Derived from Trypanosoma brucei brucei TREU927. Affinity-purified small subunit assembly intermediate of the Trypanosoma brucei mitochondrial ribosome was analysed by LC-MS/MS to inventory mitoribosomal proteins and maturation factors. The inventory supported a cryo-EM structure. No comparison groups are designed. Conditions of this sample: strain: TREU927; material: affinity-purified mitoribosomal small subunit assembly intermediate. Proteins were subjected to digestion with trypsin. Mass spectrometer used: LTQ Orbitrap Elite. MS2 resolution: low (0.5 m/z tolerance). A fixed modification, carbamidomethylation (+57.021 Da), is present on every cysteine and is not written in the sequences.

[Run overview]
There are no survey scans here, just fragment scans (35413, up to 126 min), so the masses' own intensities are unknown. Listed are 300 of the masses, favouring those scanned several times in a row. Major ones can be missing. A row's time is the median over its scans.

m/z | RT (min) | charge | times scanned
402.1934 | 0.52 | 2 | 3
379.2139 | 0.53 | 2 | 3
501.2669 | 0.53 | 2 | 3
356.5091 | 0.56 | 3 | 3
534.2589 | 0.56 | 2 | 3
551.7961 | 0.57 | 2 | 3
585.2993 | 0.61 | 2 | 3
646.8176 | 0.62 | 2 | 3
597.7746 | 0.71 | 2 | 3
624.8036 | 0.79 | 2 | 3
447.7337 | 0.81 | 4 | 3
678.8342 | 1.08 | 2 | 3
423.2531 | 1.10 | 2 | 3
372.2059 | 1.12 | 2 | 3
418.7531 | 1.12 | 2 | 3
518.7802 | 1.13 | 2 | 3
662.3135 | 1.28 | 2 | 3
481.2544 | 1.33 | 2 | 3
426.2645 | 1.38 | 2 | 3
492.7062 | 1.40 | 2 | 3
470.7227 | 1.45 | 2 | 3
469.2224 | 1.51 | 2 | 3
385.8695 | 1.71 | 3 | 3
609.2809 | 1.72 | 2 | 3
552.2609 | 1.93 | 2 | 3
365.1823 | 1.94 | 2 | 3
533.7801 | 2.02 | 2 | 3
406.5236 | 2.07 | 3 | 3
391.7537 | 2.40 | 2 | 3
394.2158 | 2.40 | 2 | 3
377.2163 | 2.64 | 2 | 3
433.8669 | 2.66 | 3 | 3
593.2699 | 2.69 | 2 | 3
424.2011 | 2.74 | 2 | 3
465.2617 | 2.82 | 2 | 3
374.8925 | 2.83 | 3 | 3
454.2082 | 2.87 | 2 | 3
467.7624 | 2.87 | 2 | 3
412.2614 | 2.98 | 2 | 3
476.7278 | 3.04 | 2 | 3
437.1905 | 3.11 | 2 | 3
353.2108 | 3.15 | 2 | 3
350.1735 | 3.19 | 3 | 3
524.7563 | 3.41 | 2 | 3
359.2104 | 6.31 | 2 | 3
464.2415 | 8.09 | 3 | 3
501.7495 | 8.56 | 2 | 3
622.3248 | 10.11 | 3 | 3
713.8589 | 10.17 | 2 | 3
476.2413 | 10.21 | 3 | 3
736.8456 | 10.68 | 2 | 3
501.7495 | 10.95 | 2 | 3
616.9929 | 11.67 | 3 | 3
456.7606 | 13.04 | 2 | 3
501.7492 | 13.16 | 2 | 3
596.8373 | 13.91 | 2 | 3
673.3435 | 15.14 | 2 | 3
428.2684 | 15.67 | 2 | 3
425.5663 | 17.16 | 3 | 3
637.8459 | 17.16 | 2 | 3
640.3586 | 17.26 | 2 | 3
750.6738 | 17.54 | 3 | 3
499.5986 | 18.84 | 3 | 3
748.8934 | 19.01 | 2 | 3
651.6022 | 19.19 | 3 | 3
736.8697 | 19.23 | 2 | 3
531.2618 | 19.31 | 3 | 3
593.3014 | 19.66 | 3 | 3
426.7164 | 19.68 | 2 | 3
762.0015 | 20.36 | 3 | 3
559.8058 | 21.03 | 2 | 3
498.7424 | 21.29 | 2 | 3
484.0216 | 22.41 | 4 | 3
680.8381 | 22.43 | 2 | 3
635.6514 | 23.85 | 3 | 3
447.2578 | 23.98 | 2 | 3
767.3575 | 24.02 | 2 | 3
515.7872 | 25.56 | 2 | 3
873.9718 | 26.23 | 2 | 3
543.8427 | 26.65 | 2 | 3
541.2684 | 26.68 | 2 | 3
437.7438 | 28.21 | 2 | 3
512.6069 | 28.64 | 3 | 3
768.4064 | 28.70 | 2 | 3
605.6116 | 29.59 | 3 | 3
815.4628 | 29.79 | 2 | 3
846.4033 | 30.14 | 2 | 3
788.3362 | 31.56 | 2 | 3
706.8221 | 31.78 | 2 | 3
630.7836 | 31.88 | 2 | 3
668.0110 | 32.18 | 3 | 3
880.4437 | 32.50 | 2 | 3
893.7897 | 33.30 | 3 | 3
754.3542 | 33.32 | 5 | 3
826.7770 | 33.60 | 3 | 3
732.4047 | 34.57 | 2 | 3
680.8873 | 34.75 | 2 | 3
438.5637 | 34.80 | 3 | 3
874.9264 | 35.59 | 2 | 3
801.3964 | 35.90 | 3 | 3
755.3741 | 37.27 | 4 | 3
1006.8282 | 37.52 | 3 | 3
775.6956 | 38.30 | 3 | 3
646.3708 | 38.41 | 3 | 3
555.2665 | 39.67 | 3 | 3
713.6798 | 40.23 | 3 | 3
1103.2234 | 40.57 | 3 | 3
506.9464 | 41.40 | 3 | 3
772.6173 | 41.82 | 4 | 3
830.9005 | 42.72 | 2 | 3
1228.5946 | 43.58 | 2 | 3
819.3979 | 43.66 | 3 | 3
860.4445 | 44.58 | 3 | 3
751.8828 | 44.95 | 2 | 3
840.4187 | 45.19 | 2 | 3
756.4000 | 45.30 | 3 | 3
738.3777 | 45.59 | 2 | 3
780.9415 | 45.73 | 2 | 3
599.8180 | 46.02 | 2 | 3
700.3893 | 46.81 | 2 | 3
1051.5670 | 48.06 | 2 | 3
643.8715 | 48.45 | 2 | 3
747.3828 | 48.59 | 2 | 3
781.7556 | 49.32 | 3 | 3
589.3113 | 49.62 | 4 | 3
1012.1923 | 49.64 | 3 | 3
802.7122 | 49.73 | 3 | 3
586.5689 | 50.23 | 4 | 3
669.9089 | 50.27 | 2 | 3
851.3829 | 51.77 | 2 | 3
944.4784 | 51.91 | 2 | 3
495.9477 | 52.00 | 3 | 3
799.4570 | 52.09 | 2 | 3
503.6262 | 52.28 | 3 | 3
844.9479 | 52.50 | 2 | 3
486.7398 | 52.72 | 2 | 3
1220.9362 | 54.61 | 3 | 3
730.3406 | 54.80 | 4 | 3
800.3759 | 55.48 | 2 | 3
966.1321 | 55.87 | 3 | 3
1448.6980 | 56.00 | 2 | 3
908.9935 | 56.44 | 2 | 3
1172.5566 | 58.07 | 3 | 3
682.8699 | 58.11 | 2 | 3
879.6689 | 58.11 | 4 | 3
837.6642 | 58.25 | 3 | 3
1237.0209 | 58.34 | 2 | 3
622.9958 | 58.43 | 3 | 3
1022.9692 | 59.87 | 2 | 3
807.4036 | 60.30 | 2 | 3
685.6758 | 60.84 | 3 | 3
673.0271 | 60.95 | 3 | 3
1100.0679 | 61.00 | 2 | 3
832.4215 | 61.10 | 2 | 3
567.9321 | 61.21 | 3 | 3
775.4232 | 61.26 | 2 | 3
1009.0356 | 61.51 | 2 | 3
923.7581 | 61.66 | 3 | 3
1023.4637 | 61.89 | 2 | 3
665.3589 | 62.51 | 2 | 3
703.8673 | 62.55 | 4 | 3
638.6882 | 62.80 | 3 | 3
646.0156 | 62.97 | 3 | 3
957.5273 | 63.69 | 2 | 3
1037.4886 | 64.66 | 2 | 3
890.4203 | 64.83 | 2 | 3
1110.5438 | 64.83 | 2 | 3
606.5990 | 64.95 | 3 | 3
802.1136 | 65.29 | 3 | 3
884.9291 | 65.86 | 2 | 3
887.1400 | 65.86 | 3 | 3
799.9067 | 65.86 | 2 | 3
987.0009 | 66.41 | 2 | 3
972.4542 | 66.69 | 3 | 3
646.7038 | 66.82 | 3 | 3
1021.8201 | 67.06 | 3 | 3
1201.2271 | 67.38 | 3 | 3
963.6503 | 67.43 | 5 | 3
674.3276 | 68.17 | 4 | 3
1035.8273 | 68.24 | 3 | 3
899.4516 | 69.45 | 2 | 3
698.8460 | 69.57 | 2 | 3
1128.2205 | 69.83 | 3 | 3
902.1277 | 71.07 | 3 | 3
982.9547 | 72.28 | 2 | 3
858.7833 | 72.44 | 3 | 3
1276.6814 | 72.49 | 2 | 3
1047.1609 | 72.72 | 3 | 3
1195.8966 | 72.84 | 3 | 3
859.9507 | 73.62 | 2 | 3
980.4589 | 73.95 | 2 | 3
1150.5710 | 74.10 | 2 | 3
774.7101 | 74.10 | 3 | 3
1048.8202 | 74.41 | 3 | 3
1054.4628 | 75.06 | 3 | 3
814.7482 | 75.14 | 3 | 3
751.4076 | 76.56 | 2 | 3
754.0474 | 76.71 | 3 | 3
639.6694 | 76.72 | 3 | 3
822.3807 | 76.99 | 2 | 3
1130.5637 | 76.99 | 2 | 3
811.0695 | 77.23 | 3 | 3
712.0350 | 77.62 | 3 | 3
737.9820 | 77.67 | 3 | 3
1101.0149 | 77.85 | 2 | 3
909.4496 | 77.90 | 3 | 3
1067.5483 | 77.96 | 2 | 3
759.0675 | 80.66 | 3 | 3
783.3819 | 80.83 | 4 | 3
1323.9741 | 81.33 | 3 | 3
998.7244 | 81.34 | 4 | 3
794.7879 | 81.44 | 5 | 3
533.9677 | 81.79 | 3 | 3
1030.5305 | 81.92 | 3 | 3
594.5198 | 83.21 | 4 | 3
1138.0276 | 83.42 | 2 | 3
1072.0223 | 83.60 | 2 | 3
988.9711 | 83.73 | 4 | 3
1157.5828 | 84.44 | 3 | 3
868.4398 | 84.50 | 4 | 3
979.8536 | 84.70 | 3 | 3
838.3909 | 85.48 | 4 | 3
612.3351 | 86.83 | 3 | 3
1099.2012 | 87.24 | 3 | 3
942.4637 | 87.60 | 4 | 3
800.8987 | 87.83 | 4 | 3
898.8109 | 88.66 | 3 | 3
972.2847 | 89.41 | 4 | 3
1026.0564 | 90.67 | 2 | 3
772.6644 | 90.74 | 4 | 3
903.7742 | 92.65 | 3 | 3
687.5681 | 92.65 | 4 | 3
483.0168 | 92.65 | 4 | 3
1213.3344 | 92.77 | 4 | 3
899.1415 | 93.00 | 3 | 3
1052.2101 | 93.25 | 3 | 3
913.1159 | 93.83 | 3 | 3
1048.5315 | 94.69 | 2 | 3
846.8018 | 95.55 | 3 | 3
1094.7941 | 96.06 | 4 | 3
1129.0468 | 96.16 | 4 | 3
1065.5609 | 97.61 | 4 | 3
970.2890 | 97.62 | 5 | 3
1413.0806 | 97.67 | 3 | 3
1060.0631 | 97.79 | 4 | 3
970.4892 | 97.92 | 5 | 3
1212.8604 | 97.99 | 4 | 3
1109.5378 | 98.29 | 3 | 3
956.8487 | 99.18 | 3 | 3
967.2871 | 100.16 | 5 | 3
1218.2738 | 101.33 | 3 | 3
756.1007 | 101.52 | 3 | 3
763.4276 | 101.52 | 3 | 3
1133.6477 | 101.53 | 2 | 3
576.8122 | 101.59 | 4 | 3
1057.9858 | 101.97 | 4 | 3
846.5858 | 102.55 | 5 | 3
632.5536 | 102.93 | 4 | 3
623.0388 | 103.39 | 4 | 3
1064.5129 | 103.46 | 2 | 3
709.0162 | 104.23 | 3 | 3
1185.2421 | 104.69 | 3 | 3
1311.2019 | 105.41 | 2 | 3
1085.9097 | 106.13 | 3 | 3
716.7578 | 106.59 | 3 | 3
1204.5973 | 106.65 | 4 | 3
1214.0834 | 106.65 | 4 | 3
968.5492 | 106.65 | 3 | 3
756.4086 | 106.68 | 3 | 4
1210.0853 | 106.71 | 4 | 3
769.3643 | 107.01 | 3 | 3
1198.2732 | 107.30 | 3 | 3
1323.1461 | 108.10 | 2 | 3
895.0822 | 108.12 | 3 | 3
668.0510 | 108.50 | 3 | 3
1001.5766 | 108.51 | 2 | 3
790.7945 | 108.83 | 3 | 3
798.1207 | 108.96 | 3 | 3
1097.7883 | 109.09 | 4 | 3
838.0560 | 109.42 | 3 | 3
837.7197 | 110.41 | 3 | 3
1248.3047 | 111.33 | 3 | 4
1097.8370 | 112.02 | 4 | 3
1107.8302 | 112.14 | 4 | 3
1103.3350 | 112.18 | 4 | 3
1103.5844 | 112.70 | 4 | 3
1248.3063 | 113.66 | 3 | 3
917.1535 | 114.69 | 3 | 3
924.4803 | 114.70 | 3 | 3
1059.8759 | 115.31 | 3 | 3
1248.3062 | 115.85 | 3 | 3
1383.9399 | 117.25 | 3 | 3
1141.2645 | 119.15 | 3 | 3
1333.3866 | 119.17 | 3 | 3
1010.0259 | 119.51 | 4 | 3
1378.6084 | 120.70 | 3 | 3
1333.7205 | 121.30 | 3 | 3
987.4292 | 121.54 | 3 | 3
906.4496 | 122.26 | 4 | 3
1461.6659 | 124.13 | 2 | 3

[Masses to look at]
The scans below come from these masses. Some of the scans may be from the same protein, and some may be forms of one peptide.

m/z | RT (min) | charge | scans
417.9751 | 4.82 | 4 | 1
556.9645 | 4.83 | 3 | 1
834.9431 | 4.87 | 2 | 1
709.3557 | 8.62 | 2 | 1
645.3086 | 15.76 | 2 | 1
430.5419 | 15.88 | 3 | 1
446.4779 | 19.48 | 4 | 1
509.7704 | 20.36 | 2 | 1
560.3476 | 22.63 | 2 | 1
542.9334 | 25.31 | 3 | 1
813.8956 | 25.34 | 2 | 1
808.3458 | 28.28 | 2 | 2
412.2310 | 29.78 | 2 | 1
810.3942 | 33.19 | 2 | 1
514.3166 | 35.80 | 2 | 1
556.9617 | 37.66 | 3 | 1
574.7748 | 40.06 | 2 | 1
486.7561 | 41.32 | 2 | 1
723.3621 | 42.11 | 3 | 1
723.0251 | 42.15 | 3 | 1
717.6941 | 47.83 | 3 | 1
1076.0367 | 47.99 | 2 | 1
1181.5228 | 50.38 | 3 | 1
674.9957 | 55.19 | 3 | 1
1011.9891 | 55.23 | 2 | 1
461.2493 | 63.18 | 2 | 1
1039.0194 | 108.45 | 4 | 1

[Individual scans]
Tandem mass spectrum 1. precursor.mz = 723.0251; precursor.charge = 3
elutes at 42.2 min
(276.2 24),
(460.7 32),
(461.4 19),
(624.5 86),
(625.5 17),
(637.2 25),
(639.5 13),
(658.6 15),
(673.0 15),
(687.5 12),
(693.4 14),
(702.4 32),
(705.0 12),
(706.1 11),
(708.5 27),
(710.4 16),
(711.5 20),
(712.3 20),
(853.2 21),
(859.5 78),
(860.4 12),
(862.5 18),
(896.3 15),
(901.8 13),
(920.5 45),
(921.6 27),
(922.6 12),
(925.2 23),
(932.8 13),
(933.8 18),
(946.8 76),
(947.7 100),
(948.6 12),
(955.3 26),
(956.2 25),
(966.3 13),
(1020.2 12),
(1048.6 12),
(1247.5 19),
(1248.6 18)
Peaks accounted for:
b(2) 276.2
y(7)++ 460.7
b(10)++ 624.5
b(11)++ 673.0
y(5)-NH3 693.4
y(5) 710.4
y(7) 920.5
y(7) isotope 921.6
y(15)++ 946.8
y(16)++ 1020.2
b(10) 1247.5
b(10) isotope 1248.6
Likeliest peptide: KFQDHLYEGEPLFM[Oxidation]QLR (90%)
Source protein: Phosphotyrosine protein phosphatase I domain-containing protein (Tb09.160.2100, Q38FI3)

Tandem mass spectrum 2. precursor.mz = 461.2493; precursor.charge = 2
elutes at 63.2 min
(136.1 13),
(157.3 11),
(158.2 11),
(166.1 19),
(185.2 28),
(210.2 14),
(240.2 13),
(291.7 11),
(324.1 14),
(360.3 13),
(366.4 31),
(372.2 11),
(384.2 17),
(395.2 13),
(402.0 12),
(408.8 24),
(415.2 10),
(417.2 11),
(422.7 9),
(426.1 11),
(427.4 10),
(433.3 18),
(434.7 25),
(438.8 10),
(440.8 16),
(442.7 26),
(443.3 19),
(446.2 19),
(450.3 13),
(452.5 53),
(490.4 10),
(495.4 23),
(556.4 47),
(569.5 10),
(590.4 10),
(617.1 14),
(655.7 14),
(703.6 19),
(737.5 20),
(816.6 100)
Peaks accounted for:
a(2) 157.3
b(2) 185.2
y(3) 366.4
b(4) 427.4
prec-H2O++ 452.5
y(4) 495.4
b(5) 556.4
b(6) 703.6
y(6) 737.5
b(7) 816.6
Likeliest peptide: ALLEEFIS (75%); or something else (25%)
Source protein: Phosphotyrosine protein phosphatase I domain-containing protein (Tb09.160.2100, Q38FI3), if the peptide is right

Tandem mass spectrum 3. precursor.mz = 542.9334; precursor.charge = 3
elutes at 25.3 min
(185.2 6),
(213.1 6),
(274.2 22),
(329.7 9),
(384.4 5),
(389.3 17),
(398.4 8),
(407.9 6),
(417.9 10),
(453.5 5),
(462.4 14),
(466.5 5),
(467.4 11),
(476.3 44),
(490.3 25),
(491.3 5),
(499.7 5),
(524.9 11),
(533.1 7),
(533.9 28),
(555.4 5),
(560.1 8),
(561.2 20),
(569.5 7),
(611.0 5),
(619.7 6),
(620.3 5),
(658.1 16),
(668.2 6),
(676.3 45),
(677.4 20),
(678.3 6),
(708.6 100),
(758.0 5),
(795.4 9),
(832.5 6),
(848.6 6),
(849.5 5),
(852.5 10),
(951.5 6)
Peaks accounted for:
y(2) 274.2
y(3) or b(7)-H2O++ 389.3
b(7)++ 398.4
y(8)-H2O++ 407.9
b(8)-H2O++ 417.9
y(9)++ 466.5
b(9)-H2O++ 467.4
b(9)++ 476.3
y(4) 490.3
y(4) isotope 491.3
b(10)-H2O++ 524.9
b(10)++ 533.9
y(5) 561.2
b(11)++ 569.5
y(6) 676.3
b(7) 795.4
y(8) 832.5
b(8) 852.5
b(9) 951.5
Likeliest peptide: TPSHWSVGVDATDVR (99%)
Source protein: Phosphotyrosine protein phosphatase I domain-containing protein (Tb09.160.2100, Q38FI3)

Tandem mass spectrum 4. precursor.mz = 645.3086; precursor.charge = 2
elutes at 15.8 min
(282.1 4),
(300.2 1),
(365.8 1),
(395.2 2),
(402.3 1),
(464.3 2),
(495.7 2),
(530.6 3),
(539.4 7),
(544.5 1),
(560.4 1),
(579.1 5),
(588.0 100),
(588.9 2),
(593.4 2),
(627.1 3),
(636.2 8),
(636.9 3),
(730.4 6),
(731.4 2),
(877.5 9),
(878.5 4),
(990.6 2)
Peaks accounted for:
b(3)-H2O 282.1
b(3) 300.2
b(4)-H2O 395.2
y(4) 464.3
y(9)++ 539.4
b(5) 560.4
y(10)++ 588.0
y(5) 593.4
y(6) 730.4
y(6) isotope 731.4
y(7) 877.5
y(7) isotope 878.5
Likeliest peptide: DPSIFHETSTR (99%)
Source protein: Phosphotyrosine protein phosphatase I domain-containing protein (Tb09.160.2100, Q38FI3)

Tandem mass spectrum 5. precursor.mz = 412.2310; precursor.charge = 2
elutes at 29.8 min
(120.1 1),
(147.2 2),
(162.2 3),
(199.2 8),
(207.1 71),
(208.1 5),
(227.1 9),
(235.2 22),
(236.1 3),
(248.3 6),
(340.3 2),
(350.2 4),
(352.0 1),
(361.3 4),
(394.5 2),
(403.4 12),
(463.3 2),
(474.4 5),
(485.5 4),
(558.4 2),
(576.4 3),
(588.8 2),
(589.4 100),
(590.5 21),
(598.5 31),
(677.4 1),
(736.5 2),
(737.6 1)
Peaks accounted for:
Imm-F 120.1
y(1) 147.2
a(2) 207.1
b(2) 235.2
y(2) 248.3
b(3) 350.2
y(3) 361.3
prec-H2O++ 403.4
b(4) 463.3
y(4) 474.4
b(5)-H2O 558.4
b(5) 576.4
y(5) 589.4
y(5) isotope 590.5
b(6) 677.4
Likeliest peptide: SFDLLTK (99%)
Source protein: Phosphotyrosine protein phosphatase I domain-containing protein (Tb09.160.2100, Q38FI3)

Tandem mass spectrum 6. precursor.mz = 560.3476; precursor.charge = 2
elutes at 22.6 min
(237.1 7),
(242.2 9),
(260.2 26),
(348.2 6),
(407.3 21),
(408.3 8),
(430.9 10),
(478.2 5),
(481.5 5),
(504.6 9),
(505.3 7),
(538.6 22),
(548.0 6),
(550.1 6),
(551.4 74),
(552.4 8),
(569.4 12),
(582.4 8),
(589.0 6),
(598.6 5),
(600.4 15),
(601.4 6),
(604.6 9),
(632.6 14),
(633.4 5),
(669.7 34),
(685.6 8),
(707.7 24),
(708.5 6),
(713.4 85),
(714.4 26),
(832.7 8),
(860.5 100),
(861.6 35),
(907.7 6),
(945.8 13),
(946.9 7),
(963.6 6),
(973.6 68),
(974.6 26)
Peaks accounted for:
a(2) or y(2)-H2O 242.2
y(2) 260.2
y(3) 407.3
y(3) isotope 408.3
b(8)++ 430.9
prec-H2O++ 551.4
b(6)-H2O 582.4
b(6) 600.4
b(6) isotope 601.4
b(7) 713.4
b(7) isotope 714.4
b(8) 860.5
b(8) isotope 861.6
y(9) 963.6
b(9) 973.6
b(9) isotope 974.6
Likeliest peptide: RLTAGTIFIK (99%)
Source protein: Phosphotyrosine protein phosphatase I domain-containing protein (Tb09.160.2100, Q38FI3)

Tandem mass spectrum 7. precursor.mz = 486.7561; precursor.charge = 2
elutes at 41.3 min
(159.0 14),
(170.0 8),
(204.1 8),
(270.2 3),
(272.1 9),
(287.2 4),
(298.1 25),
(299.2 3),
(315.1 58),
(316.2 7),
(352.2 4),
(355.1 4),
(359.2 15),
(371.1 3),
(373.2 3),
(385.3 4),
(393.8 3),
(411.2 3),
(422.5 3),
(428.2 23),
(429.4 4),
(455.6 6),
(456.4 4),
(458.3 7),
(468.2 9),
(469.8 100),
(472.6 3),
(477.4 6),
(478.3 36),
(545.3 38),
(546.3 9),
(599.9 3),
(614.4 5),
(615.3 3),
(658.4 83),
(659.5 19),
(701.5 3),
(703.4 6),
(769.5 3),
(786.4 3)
Peaks accounted for:
y(2) 272.1
a(2) 287.2
b(2)-NH3 298.1
b(2) 315.1
y(3) 359.2
y(6)++ 393.8
b(3)-NH3 411.2
b(3) 428.2
y(4) 545.3
y(4) isotope 546.3
b(4) 614.4
y(5) 658.4
y(5) isotope 659.5
y(6)-NH3 769.5
y(6) 786.4
Likeliest peptide: WQIWSPR (99%)
Source protein: Phosphotyrosine protein phosphatase I domain-containing protein (Tb09.160.2100, Q38FI3)

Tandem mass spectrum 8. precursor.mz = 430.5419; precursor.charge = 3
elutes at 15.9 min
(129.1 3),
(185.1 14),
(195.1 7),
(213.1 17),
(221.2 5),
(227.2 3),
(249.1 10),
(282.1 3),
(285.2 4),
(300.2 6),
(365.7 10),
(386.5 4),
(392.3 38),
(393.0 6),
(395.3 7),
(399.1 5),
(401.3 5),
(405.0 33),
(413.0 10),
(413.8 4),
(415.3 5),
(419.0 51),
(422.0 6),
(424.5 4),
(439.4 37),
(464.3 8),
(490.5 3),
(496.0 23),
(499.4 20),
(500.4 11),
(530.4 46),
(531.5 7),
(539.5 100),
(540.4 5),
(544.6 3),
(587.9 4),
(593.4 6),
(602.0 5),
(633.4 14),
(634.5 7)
Same neutral mass as scan 4, at another charge and at about the same time. The peaks in common include that scan's b(3), y(4), y(5), y(9)++ and y(10)++.
Peaks accounted for:
a(2) 185.1
b(2)-H2O 195.1
b(2) 213.1
b(3) 300.2
y(6)++ 365.7
y(10)+++ 392.3
b(4)-H2O 395.3
b(7)-H2O++ 405.0
y(7)++ 439.4
y(4) 464.3
y(8)++ 496.0
y(9)-H2O++ 530.4
y(9)++ 539.5
y(10)++ 587.9
y(5) 593.4
Likeliest peptide: DPSIFHETSTR (99%)
Source protein: Phosphotyrosine protein phosphatase I domain-containing protein (Tb09.160.2100, Q38FI3)

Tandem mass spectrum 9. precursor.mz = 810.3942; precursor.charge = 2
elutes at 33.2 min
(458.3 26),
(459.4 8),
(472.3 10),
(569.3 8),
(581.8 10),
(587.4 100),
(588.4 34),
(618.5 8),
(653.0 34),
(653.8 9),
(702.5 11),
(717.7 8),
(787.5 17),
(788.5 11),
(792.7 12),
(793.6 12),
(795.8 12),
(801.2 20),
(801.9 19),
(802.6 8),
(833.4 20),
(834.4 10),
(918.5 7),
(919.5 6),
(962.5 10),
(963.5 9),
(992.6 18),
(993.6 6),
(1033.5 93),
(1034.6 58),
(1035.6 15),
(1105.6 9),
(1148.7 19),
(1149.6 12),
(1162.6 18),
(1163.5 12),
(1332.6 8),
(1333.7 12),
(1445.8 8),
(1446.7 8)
Peaks accounted for:
y(4) 458.3
y(4) isotope 459.4
b(4) 472.3
y(5)-H2O 569.3
b(9)++ 581.8
y(5) 587.4
y(5) isotope 588.4
y(10)++ 653.0
y(6) 702.5
y(11)++ 717.7
b(6) 787.5
b(6) isotope 788.5
prec-H2O++ 801.2
y(7) 833.4
y(7) isotope 834.4
b(7) 918.5
y(8) 962.5
b(8) 1033.5
b(8) isotope 1034.6
y(9) 1148.7
y(9) isotope 1149.6
b(9) 1162.6
b(9) isotope 1163.5
b(11) 1332.6
b(12) 1445.8
b(12) isotope 1446.7
Likeliest peptide: VSERWEMDEVAIR (99%)
Source protein: Phosphotyrosine protein phosphatase I domain-containing protein (Tb09.160.2100, Q38FI3)

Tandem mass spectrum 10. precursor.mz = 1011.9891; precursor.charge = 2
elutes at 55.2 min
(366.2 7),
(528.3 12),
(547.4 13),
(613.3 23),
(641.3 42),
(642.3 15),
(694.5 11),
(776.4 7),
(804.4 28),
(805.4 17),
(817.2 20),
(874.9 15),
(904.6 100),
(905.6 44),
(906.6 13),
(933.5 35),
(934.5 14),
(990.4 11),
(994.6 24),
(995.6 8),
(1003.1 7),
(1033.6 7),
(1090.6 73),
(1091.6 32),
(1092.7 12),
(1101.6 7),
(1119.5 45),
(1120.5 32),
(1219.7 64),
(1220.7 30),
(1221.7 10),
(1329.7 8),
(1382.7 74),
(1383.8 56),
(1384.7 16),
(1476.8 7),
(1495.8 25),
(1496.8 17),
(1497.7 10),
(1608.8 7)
Peaks accounted for:
b(4) 528.3
y(4) 547.4
a(5) 613.3
b(5) 641.3
b(5) isotope 642.3
y(5) 694.5
a(6) 776.4
b(6) 804.4
b(6) isotope 805.4
y(13)++ 817.2
y(14)++ 874.9
y(7) 904.6
y(7) isotope 905.6
b(7) 933.5
b(7) isotope 934.5
b(8) 990.4
prec-H2O++ 1003.1
y(8) 1033.6
y(9) 1090.6
y(9) isotope 1091.6
b(9)-H2O 1101.6
b(9) 1119.5
b(9) isotope 1120.5
y(10) 1219.7
y(10) isotope 1220.7
b(11) 1329.7
y(11) 1382.7
y(11) isotope 1383.8
b(12) 1476.8
y(12) 1495.8
y(12) isotope 1496.8
Likeliest peptide: FQDHLYEGEPLFMQLR (99%)
Source protein: Phosphotyrosine protein phosphatase I domain-containing protein (Tb09.160.2100, Q38FI3)

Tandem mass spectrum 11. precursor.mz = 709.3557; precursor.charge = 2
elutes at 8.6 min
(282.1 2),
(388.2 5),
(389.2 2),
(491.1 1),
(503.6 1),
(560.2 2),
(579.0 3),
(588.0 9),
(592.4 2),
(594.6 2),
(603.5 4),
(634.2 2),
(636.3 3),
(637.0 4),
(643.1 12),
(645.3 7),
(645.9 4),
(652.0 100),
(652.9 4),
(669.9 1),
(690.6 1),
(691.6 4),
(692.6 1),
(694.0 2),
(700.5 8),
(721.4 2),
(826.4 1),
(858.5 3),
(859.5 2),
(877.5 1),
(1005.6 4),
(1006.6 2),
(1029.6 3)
Relative to scan 8, the neutral mass is about 128.09 Da heavier. Moved by the same mass, divided by the ion's charge: scan 8's y(4) to 592.4 (y(5) here), y(5) to 721.4 (y(6) here), y(9)++ to 603.5 (y(10)++ here), y(10)++ to 652.0 (y(11)++ here).
Peaks accounted for:
b(3)-H2O 282.1
y(5) 592.4
y(10)++ 603.5
b(11)++ 636.3
y(11)-H2O++ 643.1
y(11)++ 652.0
prec-H2O++ 700.5
y(6) 721.4
b(7) 826.4
y(7) 858.5
y(7) isotope 859.5
y(8) 1005.6
y(8) isotope 1006.6
Likeliest peptide: DPSIFHETSTRK (99%)
Source protein: Phosphotyrosine protein phosphatase I domain-containing protein (Tb09.160.2100, Q38FI3)

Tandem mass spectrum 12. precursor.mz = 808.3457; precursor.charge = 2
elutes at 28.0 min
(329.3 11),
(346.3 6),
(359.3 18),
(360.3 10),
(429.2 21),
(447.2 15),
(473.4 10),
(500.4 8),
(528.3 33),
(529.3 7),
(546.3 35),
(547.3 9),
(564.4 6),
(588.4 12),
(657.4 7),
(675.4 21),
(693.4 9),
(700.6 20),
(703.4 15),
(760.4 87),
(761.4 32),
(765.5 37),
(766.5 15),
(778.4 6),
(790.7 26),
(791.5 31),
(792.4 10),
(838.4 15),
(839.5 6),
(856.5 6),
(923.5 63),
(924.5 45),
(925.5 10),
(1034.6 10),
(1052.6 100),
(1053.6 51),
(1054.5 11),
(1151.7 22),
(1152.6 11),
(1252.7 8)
Peaks accounted for:
y(3) 329.3
b(3)-H2O 346.3
b(4)-H2O 447.2
y(5) 473.4
b(5)-H2O 546.3
b(5)-H2O isotope 547.3
b(5) 564.4
y(6) 588.4
b(6)-H2O 675.4
b(6) 693.4
y(13)++ 700.6
y(7) 703.4
y(8) 760.4
y(8) isotope 761.4
b(7)-H2O 838.4
b(7) 856.5
y(9) 923.5
y(9) isotope 924.5
y(10)-H2O 1034.6
y(10) 1052.6
y(10) isotope 1053.6
y(11) 1151.7
y(11) isotope 1152.6
y(12) 1252.7
Likeliest peptide: ESFTVEYGDDGSGPR (99%)
Source protein: Phosphotyrosine protein phosphatase I domain-containing protein (Tb09.160.2100, Q38FI3)

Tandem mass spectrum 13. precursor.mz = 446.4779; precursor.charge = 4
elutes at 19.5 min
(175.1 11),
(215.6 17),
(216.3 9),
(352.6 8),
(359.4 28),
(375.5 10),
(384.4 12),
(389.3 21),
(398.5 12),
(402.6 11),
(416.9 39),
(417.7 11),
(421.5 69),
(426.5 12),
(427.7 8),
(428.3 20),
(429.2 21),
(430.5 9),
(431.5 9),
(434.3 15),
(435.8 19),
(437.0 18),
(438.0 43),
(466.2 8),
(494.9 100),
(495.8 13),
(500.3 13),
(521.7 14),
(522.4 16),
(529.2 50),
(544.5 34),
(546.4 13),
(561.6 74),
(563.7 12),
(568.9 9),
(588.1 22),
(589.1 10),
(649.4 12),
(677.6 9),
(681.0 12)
Relative to scan 3, this peptide measures about 156.10 Da heavier. Recurring here: scan 3's b(7)++. Moved by the same mass, divided by the ion's charge: scan 3's y(2) to 430.5 (y(3) here), y(9)++ to 544.5 (y(10)++ here).
Peaks accounted for:
y(1) 175.1
y(6)++ 359.4
b(7)++ 398.5
y(7)++ 416.9
y(3) 430.5
y(8)++ 466.2
y(9)++ 494.9
y(14)+++ 529.2
y(10)++ 544.5
y(15)+++ 561.6
y(11)++ 588.1
b(13)++ 677.6
y(12)++ 681.0
Likeliest peptide: TPSHWSVGVDATDVRR (99%)
Source protein: Phosphotyrosine protein phosphatase I domain-containing protein (Tb09.160.2100, Q38FI3)

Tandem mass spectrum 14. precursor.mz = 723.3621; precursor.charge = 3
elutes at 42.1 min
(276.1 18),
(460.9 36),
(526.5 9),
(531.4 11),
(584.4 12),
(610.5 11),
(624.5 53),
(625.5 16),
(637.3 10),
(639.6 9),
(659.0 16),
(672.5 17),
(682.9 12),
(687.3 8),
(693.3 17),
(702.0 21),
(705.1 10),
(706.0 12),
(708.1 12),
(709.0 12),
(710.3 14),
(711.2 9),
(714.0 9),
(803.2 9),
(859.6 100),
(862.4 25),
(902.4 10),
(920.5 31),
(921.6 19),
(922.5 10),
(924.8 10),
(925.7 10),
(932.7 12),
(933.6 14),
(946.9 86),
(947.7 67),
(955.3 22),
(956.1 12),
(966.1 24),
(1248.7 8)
Peaks accounted for:
b(2) 276.1
y(7)++ 460.9
b(8)++ 531.4
b(10)++ 624.5
y(5)-NH3 693.3
y(5) 710.3
b(13)++ 803.2
y(7)-H2O 902.4
y(7) 920.5
y(7) isotope 921.6
y(15)++ 946.9
Likeliest peptide: KFQDHLYEGEPLFM[Oxidation]QLR picked at isotope +1 (85%); or something else (15%)
Source protein: Phosphotyrosine protein phosphatase I domain-containing protein (Tb09.160.2100, Q38FI3)

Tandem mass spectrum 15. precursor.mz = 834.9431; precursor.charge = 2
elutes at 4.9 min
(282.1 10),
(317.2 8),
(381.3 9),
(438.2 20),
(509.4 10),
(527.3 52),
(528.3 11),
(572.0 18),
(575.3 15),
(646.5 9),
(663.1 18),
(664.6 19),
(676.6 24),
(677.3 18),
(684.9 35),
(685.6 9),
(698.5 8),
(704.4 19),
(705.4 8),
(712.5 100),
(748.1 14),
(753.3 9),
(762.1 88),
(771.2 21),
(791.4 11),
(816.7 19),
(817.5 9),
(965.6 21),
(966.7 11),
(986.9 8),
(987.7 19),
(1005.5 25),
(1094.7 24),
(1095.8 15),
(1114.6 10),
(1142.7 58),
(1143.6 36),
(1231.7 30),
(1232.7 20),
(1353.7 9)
Peaks accounted for:
y(3) 317.2
b(5) 438.2
y(5)-H2O 509.4
y(5) 527.3
y(5) isotope 528.3
b(11)++ 572.0
b(6) 575.3
y(6)-H2O 646.5
y(6) 664.6
y(12)++ 684.9
b(7) 704.4
b(7) isotope 705.4
b(14)++ 712.5
b(15)++ 762.1
b(8) 791.4
y(9) 965.6
y(9) isotope 966.7
b(10) 1005.5
y(10) 1094.7
y(10) isotope 1095.8
a(11) 1114.6
b(11) 1142.7
b(11) isotope 1143.6
y(11) 1231.7
y(11) isotope 1232.7
Likeliest peptide: SGGVHHESTIHPLAVK (99%)
Source protein: Phosphotyrosine protein phosphatase I domain-containing protein (Tb09.160.2100, Q38FI3)

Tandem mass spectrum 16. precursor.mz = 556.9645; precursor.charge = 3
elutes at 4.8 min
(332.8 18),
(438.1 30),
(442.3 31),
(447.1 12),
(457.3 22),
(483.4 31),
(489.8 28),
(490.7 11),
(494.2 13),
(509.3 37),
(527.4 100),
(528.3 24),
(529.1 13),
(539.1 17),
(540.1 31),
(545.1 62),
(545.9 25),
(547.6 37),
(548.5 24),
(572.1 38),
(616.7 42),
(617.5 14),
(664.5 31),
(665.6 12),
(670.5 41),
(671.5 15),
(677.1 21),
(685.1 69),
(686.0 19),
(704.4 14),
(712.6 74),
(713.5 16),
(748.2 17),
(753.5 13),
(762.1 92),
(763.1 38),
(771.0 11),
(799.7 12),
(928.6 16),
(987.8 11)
The same neutral mass as scan 15, at another charge and at about the same time. Recurring here: scan 15's b(5), b(7), b(11)++, b(14)++, b(15)++, y(5), y(6) and y(12)++.
Peaks accounted for:
y(6)++ 332.8
b(5) 438.1
b(9)++ 447.1
y(12)+++ 457.3
y(9)++ 483.4
y(5)-H2O or y(14)+++ 509.3
y(5) 527.4
y(5) isotope 528.3
y(10)++ 547.6
b(11)++ 572.1
y(11)++ 616.7
y(6) 664.5
y(6) isotope 665.6
b(13)++ 677.1
y(12)++ 685.1
b(7) 704.4
b(14)++ 712.6
b(15)++ 762.1
Likeliest peptide: SGGVHHESTIHPLAVK (99%)
Source protein: Phosphotyrosine protein phosphatase I domain-containing protein (Tb09.160.2100, Q38FI3)

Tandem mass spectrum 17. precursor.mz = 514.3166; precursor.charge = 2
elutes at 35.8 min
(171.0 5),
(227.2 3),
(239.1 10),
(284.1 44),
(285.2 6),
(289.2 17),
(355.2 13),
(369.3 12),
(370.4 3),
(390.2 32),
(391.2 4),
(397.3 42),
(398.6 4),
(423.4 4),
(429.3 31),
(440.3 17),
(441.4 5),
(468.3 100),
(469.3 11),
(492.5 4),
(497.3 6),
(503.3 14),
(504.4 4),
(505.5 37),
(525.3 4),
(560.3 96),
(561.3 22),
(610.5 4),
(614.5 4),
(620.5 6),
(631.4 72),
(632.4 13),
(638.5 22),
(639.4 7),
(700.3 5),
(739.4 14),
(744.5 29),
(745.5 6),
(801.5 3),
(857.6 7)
Peaks accounted for:
b(2) 171.0
b(3) 284.1
y(2) 289.2
a(4) 369.3
y(3) 390.2
y(3) isotope 391.2
b(4) 397.3
y(8)++ 429.3
a(5) 440.3
b(5) 468.3
b(5) isotope 469.3
a(6) 497.3
y(4) 503.3
y(4) isotope 504.4
prec-H2O++ 505.5
b(6) 525.3
y(5) 560.3
y(5) isotope 561.3
a(7) 610.5
b(7)-H2O 620.5
y(6) 631.4
y(6) isotope 632.4
b(7) 638.5
b(7) isotope 639.4
b(8) 739.4
y(7) 744.5
y(7) isotope 745.5
y(8) 857.6
Likeliest peptide: GILIAGLTNR (99%)
Source protein: Phosphotyrosine protein phosphatase I domain-containing protein (Tb09.160.2100, Q38FI3)

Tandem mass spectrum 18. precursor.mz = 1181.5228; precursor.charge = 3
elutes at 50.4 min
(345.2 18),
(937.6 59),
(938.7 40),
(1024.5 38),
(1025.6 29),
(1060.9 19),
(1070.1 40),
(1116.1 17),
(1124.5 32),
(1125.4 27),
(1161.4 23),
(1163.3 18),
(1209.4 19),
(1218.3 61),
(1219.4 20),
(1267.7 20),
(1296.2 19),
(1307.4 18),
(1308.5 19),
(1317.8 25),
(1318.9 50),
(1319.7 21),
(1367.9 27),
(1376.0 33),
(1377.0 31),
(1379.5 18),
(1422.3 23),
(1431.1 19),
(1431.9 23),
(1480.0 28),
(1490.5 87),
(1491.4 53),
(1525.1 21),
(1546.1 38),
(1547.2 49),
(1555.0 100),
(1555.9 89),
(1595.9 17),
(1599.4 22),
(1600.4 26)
Peaks accounted for: no assignments
Likeliest peptide: none found

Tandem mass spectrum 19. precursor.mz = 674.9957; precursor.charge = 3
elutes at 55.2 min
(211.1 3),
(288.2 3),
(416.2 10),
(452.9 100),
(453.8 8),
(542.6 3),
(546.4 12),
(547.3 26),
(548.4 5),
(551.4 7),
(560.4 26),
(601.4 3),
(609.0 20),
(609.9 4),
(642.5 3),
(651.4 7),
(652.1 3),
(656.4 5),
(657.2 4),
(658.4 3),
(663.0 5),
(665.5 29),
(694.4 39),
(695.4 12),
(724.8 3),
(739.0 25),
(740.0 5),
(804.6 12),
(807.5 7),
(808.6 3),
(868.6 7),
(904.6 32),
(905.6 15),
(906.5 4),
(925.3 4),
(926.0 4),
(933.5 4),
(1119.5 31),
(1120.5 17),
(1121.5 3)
The same neutral mass as scan 10, in a different charge state and at about the same time. Shared peaks include scan 10's b(7), b(9), y(4), y(5) and y(7).
Peaks accounted for:
y(2) 288.2
y(3) 416.2
y(7)++ 452.9
y(4) 547.3
y(4) isotope 548.4
b(9)-H2O++ 551.4
b(9)++ 560.4
y(10)-H2O++ 601.4
b(10)++ 609.0
b(11)-H2O++ 656.4
b(11)++ 665.5
y(5) 694.4
y(5) isotope 695.4
b(12)++ 739.0
b(13)++ 804.6
y(6) 807.5
y(6) isotope 808.6
b(14)++ 868.6
y(7) 904.6
y(7) isotope 905.6
b(7) 933.5
b(9) 1119.5
b(9) isotope 1120.5
Likeliest peptide: FQDHLYEGEPLFMQLR (99%)
Source protein: Phosphotyrosine protein phosphatase I domain-containing protein (Tb09.160.2100, Q38FI3)

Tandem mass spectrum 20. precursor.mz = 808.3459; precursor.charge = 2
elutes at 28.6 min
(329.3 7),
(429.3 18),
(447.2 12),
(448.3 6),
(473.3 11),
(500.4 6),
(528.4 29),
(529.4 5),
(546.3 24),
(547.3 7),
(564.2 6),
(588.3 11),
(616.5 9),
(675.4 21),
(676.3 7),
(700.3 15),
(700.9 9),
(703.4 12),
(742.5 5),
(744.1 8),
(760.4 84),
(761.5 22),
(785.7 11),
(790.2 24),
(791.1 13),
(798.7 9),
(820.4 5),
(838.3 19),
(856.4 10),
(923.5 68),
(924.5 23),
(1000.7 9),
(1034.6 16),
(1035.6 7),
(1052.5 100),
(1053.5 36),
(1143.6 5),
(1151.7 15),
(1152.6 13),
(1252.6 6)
The same precursor as scan 12. The peaks in common include scan 12's y(6), y(7), y(8), y(9), y(10), y(11), y(12) and y(13)++.
Peaks accounted for:
y(3) 329.3
b(4)-H2O 447.2
y(5) 473.3
b(5)-H2O 546.3
b(5) 564.2
y(6) 588.3
b(6)-H2O 675.4
y(13)++ 700.3
y(7) 703.4
y(8)-H2O 742.5
y(14)++ 744.1
y(8) 760.4
y(8) isotope 761.5
b(7)-H2O 838.3
b(7) 856.4
y(9) 923.5
y(9) isotope 924.5
y(10)-H2O 1034.6
y(10) 1052.5
y(10) isotope 1053.5
b(10) 1143.6
y(11) 1151.7
y(11) isotope 1152.6
y(12) 1252.6
Likeliest peptide: ESFTVEYGDDGSGPR (99%)
Source protein: Phosphotyrosine protein phosphatase I domain-containing protein (Tb09.160.2100, Q38FI3)

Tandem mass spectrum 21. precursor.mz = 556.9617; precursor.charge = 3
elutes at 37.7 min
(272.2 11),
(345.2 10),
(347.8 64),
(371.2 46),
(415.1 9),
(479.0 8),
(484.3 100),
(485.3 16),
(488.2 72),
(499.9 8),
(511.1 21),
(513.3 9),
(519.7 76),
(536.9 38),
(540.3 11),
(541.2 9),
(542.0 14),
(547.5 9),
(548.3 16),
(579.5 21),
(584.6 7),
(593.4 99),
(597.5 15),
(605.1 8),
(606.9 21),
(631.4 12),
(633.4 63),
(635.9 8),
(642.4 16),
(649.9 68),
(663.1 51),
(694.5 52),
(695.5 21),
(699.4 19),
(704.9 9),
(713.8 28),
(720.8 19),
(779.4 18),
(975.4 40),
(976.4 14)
Peaks accounted for:
y(2) 272.2
b(4) 345.2
y(6)++ 347.8
y(3) 371.2
y(4) 484.3
y(4) isotope 485.3
b(9)++ 488.2
a(6) or y(13)-H2O+++ 513.3
b(10)++ 536.9
b(11)++ 593.4
y(5) 597.5
b(12)++ 649.9
y(11)++ 663.1
y(6) 694.5
y(6) isotope 695.5
b(13)++ 699.4
y(12)++ 720.8
b(9) 975.4
b(9) isotope 976.4
Likeliest peptide: GGDDPVRYDPLLVPR (99%)
Source protein: Phosphotyrosine protein phosphatase I domain-containing protein (Tb09.160.2100, Q38FI3)

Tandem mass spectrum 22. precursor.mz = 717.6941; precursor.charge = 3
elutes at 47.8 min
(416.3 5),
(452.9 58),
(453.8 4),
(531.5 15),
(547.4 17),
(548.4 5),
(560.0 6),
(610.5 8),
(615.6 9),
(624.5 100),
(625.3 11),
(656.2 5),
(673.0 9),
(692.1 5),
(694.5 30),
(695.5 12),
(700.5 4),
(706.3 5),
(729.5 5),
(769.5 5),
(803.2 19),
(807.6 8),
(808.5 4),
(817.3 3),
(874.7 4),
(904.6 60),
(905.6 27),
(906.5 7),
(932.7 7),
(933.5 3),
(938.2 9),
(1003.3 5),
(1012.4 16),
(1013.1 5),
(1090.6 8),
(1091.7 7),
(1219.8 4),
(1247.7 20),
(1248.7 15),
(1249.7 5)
Against scan 1, the neutral mass is about 15.99 Da lighter. Recurring here: scan 1's b(10), b(10)++ and b(11)++. Moved by the same mass, divided by the ion's charge: that scan's y(5) to 694.5, y(7) to 904.6, y(7)++ to 452.9, y(16)++ to 1012.4.
Peaks accounted for:
y(3) 416.3
y(7)++ 452.9
b(8)++ 531.5
y(4) 547.4
y(4) isotope 548.4
b(9)++ 560.0
y(10)++ 610.5
b(10)-H2O++ 615.6
b(10)++ 624.5
b(11)++ 673.0
y(11)++ 692.1
y(5) 694.5
y(5) isotope 695.5
b(12)++ 729.5
b(6) 769.5
b(13)++ 803.2
y(6) 807.6
y(6) isotope 808.5
y(13)++ 817.3
y(14)++ 874.7
y(7) 904.6
y(7) isotope 905.6
y(16)-H2O++ 1003.3
y(16)++ 1012.4
y(9) 1090.6
y(9) isotope 1091.7
y(10) 1219.8
b(10) 1247.7
b(10) isotope 1248.7
Likeliest peptide: KFQDHLYEGEPLFMQLR (99%)
Source protein: Phosphotyrosine protein phosphatase I domain-containing protein (Tb09.160.2100, Q38FI3)

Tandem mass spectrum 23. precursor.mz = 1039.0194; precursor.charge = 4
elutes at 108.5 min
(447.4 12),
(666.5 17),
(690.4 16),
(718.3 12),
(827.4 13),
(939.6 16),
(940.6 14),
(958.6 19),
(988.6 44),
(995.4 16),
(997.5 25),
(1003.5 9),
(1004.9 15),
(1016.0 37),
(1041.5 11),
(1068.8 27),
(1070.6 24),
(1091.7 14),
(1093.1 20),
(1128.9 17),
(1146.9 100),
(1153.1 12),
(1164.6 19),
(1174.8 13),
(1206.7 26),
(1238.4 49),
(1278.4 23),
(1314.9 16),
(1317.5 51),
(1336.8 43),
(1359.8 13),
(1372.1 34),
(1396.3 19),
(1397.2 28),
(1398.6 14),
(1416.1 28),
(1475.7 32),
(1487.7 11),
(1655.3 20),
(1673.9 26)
Peaks accounted for: no assignments
Likeliest peptide: none found

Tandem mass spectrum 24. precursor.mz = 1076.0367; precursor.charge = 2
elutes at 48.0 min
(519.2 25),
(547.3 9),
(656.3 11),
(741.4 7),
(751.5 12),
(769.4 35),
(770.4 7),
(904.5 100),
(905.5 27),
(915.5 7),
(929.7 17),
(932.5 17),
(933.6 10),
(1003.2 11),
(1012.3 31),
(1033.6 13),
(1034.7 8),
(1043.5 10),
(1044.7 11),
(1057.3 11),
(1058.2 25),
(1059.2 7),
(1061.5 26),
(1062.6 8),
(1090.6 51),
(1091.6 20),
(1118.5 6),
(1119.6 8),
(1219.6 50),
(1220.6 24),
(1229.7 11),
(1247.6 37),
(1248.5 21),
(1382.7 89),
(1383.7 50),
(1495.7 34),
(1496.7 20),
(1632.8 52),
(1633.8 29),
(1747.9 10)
Same neutral mass as scan 22, in a different charge state and at about the same time. The peaks in common include scan 22's b(6), b(10), y(4), y(7), y(9), y(10) and y(16)++.
Peaks accounted for:
b(4) 519.2
y(4) 547.3
b(5) 656.3
a(6) 741.4
b(6)-H2O 751.5
b(6) 769.4
b(6) isotope 770.4
y(7) 904.5
y(7) isotope 905.5
b(7)-NH3 915.5
b(7) 932.5
b(7) isotope 933.6
y(16)++ 1012.3
y(8) 1033.6
y(8) isotope 1034.7
b(8)-H2O 1043.5
b(8) 1061.5
b(8) isotope 1062.6
y(9) 1090.6
y(9) isotope 1091.6
b(9) 1118.5
y(10) 1219.6
y(10) isotope 1220.6
b(10) 1247.6
b(10) isotope 1248.5
y(11) 1382.7
y(11) isotope 1383.7
y(12) 1495.7
y(12) isotope 1496.7
y(13) 1632.8
y(13) isotope 1633.8
y(14) 1747.9
Likeliest peptide: KFQDHLYEGEPLFMQLR (99%)
Source protein: Phosphotyrosine protein phosphatase I domain-containing protein (Tb09.160.2100, Q38FI3)

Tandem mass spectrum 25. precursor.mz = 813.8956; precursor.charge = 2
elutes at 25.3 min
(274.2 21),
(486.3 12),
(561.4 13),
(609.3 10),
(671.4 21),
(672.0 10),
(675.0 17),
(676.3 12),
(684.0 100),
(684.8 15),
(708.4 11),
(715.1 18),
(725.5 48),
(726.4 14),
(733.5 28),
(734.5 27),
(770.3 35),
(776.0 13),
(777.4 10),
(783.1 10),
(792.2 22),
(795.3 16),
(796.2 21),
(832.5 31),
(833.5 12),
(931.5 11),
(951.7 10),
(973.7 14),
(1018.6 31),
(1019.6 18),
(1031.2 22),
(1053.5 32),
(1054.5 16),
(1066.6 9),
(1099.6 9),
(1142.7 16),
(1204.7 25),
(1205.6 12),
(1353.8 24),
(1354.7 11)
The same neutral mass as scan 3, at another charge and at about the same time. Recurring here: scan 3's b(9), y(2), y(5), y(6) and y(8).
Peaks accounted for:
y(2) 274.2
y(5) 561.4
b(5) 609.3
y(12)++ 671.4
y(6) 676.3
y(13)++ 715.1
b(7)-H2O 777.4
y(8) 832.5
y(8) isotope 833.5
y(9) 931.5
b(9) 951.7
y(10) 1018.6
y(10) isotope 1019.6
b(10) 1066.6
y(11) 1204.7
y(11) isotope 1205.6
b(13) 1353.8
b(13) isotope 1354.7
Likeliest peptide: TPSHWSVGVDATDVR (99%)
Source protein: Phosphotyrosine protein phosphatase I domain-containing protein (Tb09.160.2100, Q38FI3)

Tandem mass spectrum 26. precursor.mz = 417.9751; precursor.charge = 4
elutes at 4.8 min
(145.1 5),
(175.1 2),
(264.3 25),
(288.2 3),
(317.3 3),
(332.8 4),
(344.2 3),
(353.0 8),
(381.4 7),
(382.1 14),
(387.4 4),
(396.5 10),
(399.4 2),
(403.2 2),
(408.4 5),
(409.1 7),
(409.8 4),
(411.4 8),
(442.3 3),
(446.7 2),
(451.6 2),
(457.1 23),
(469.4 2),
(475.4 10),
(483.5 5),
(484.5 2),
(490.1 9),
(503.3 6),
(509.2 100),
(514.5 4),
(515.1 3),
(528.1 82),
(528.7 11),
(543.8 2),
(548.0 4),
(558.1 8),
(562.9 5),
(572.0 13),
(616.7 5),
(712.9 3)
The same neutral mass as scan 16, in a different charge state and at about the same time. Shared peaks include scan 16's b(9)++, b(11)++, y(9)++, y(10)++ and y(12)+++.
Peaks accounted for:
b(2) 145.1
y(5)++ 264.3
y(3) 317.3
b(8)++ 396.5
b(9)++ 446.7
y(12)+++ 457.1
b(14)+++ 475.4
y(9)++ 483.5
y(13)+++ 490.1
y(14)+++ 509.2
y(15)+++ 528.1
y(10)++ 548.0
b(11)++ 572.0
Likeliest peptide: SGGVHHESTIHPLAVK (99%)
Source protein: Phosphotyrosine protein phosphatase I domain-containing protein (Tb09.160.2100, Q38FI3)

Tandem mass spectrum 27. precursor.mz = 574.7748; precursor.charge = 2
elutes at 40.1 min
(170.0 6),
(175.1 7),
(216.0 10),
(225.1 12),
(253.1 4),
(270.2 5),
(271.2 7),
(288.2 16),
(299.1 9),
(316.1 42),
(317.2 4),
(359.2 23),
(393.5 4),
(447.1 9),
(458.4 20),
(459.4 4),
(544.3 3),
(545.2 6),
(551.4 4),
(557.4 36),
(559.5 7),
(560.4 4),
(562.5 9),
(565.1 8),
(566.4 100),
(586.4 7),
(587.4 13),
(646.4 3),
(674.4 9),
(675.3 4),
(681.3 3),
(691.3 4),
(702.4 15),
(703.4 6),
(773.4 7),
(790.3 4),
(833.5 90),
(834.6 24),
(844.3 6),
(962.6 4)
Against scan 9, this peptide measures about 471.24 Da lighter. Recurring here: that scan's y(4), y(5), y(6) and y(7). Moved by the same mass: that scan's b(6) to 316.1 (b(2) here), b(7) to 447.1 (b(3) here), b(9) to 691.3 (b(5) here).
Peaks accounted for:
y(1) 175.1
y(2)-H2O 270.2
y(2)-NH3 271.2
y(2) 288.2
b(2)-NH3 299.1
b(2) 316.1
y(3) 359.2
b(3) 447.1
y(4) 458.4
y(4) isotope 459.4
b(4)-H2O 544.3
y(5) 587.4
b(5) 691.3
y(6) 702.4
y(6) isotope 703.4
b(6) 790.3
y(7) 833.5
y(7) isotope 834.6
Likeliest peptide: WEMDEVAIR (99%)
Source protein: Phosphotyrosine protein phosphatase I domain-containing protein (Tb09.160.2100, Q38FI3)

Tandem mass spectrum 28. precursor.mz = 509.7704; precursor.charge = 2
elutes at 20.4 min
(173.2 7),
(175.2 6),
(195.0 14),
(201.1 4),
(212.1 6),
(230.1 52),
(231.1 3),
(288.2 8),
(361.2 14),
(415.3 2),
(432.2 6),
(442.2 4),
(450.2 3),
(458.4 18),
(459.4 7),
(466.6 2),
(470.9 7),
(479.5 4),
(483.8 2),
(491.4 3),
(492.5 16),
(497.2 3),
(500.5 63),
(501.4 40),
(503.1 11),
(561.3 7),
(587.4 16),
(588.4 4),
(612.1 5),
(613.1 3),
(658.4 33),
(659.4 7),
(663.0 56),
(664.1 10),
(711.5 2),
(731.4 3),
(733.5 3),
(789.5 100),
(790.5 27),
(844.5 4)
Peaks accounted for:
y(1) 175.2
b(2)-H2O 212.1
b(2) or y(4)++ 230.1
y(2) 288.2
b(3) 361.2
b(4)-NH3 415.3
b(4) 432.2
y(4) 458.4
prec-H2O++ 500.5
b(5) 561.3
y(5) 587.4
y(5) isotope 588.4
y(6) 658.4
y(6) isotope 659.4
b(7) 731.4
y(7) 789.5
y(7) isotope 790.5
b(8) 844.5
Likeliest peptide: TQMAEGILR (99%)
Source protein: Phosphotyrosine protein phosphatase I domain-containing protein (Tb09.160.2100, Q38FI3)

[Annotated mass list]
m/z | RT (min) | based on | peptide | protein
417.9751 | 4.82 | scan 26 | SGGVHHESTIHPLAVK | Phosphotyrosine protein phosphatase I domain-containing protein (Q38FI3)
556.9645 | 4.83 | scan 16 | SGGVHHESTIHPLAVK | Phosphotyrosine protein phosphatase I domain-containing protein (Q38FI3)
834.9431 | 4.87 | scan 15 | SGGVHHESTIHPLAVK | Phosphotyrosine protein phosphatase I domain-containing protein (Q38FI3)
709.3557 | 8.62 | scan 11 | DPSIFHETSTRK | Phosphotyrosine protein phosphatase I domain-containing protein (Q38FI3)
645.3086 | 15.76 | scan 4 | DPSIFHETSTR | Phosphotyrosine protein phosphatase I domain-containing protein (Q38FI3)
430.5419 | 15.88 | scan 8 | DPSIFHETSTR | Phosphotyrosine protein phosphatase I domain-containing protein (Q38FI3)
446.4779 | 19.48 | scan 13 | TPSHWSVGVDATDVRR | Phosphotyrosine protein phosphatase I domain-containing protein (Q38FI3)
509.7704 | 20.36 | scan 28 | TQMAEGILR | Phosphotyrosine protein phosphatase I domain-containing protein (Q38FI3)
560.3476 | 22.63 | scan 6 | RLTAGTIFIK | Phosphotyrosine protein phosphatase I domain-containing protein (Q38FI3)
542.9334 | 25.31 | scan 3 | TPSHWSVGVDATDVR | Phosphotyrosine protein phosphatase I domain-containing protein (Q38FI3)
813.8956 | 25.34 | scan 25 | TPSHWSVGVDATDVR | Phosphotyrosine protein phosphatase I domain-containing protein (Q38FI3)
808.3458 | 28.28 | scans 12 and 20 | ESFTVEYGDDGSGPR | Phosphotyrosine protein phosphatase I domain-containing protein (Q38FI3)
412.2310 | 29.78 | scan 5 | SFDLLTK | Phosphotyrosine protein phosphatase I domain-containing protein (Q38FI3)
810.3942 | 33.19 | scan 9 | VSERWEMDEVAIR | Phosphotyrosine protein phosphatase I domain-containing protein (Q38FI3)
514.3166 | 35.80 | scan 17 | GILIAGLTNR | Phosphotyrosine protein phosphatase I domain-containing protein (Q38FI3)
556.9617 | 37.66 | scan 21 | GGDDPVRYDPLLVPR | Phosphotyrosine protein phosphatase I domain-containing protein (Q38FI3)
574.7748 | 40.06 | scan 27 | WEMDEVAIR | Phosphotyrosine protein phosphatase I domain-containing protein (Q38FI3)
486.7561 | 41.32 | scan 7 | WQIWSPR | Phosphotyrosine protein phosphatase I domain-containing protein (Q38FI3)
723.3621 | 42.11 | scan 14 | KFQDHLYEGEPLFM[Oxidation]QLR picked at isotope +1 | Phosphotyrosine protein phosphatase I domain-containing protein (Q38FI3)
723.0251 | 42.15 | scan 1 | KFQDHLYEGEPLFM[Oxidation]QLR | Phosphotyrosine protein phosphatase I domain-containing protein (Q38FI3)
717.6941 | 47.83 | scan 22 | KFQDHLYEGEPLFMQLR | Phosphotyrosine protein phosphatase I domain-containing protein (Q38FI3)
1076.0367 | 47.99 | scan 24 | KFQDHLYEGEPLFMQLR | Phosphotyrosine protein phosphatase I domain-containing protein (Q38FI3)
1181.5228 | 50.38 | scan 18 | no label | -
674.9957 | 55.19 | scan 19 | FQDHLYEGEPLFMQLR | Phosphotyrosine protein phosphatase I domain-containing protein (Q38FI3)
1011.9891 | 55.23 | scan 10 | FQDHLYEGEPLFMQLR | Phosphotyrosine protein phosphatase I domain-containing protein (Q38FI3)
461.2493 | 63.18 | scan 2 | ALLEEFIS (uncertain) | Phosphotyrosine protein phosphatase I domain-containing protein (Q38FI3), if the peptide is right
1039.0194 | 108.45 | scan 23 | no label | -

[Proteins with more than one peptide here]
- Scans 1, 3, 4, 5, 6, 7, 8, 9, 10, 11, 12, 13, 14, 15, 16, 17, 19, 20, 21, 22, 24, 25, 26, 27 and 28: 16 peptides of Phosphotyrosine protein phosphatase I domain-containing protein (Tb09.160.2100, Q38FI3). These scans cover residues 7-16, 19-53, 109-154, 156-190, 200-212 and 236-242 of its 263 residues. Scan 2 may belong here too.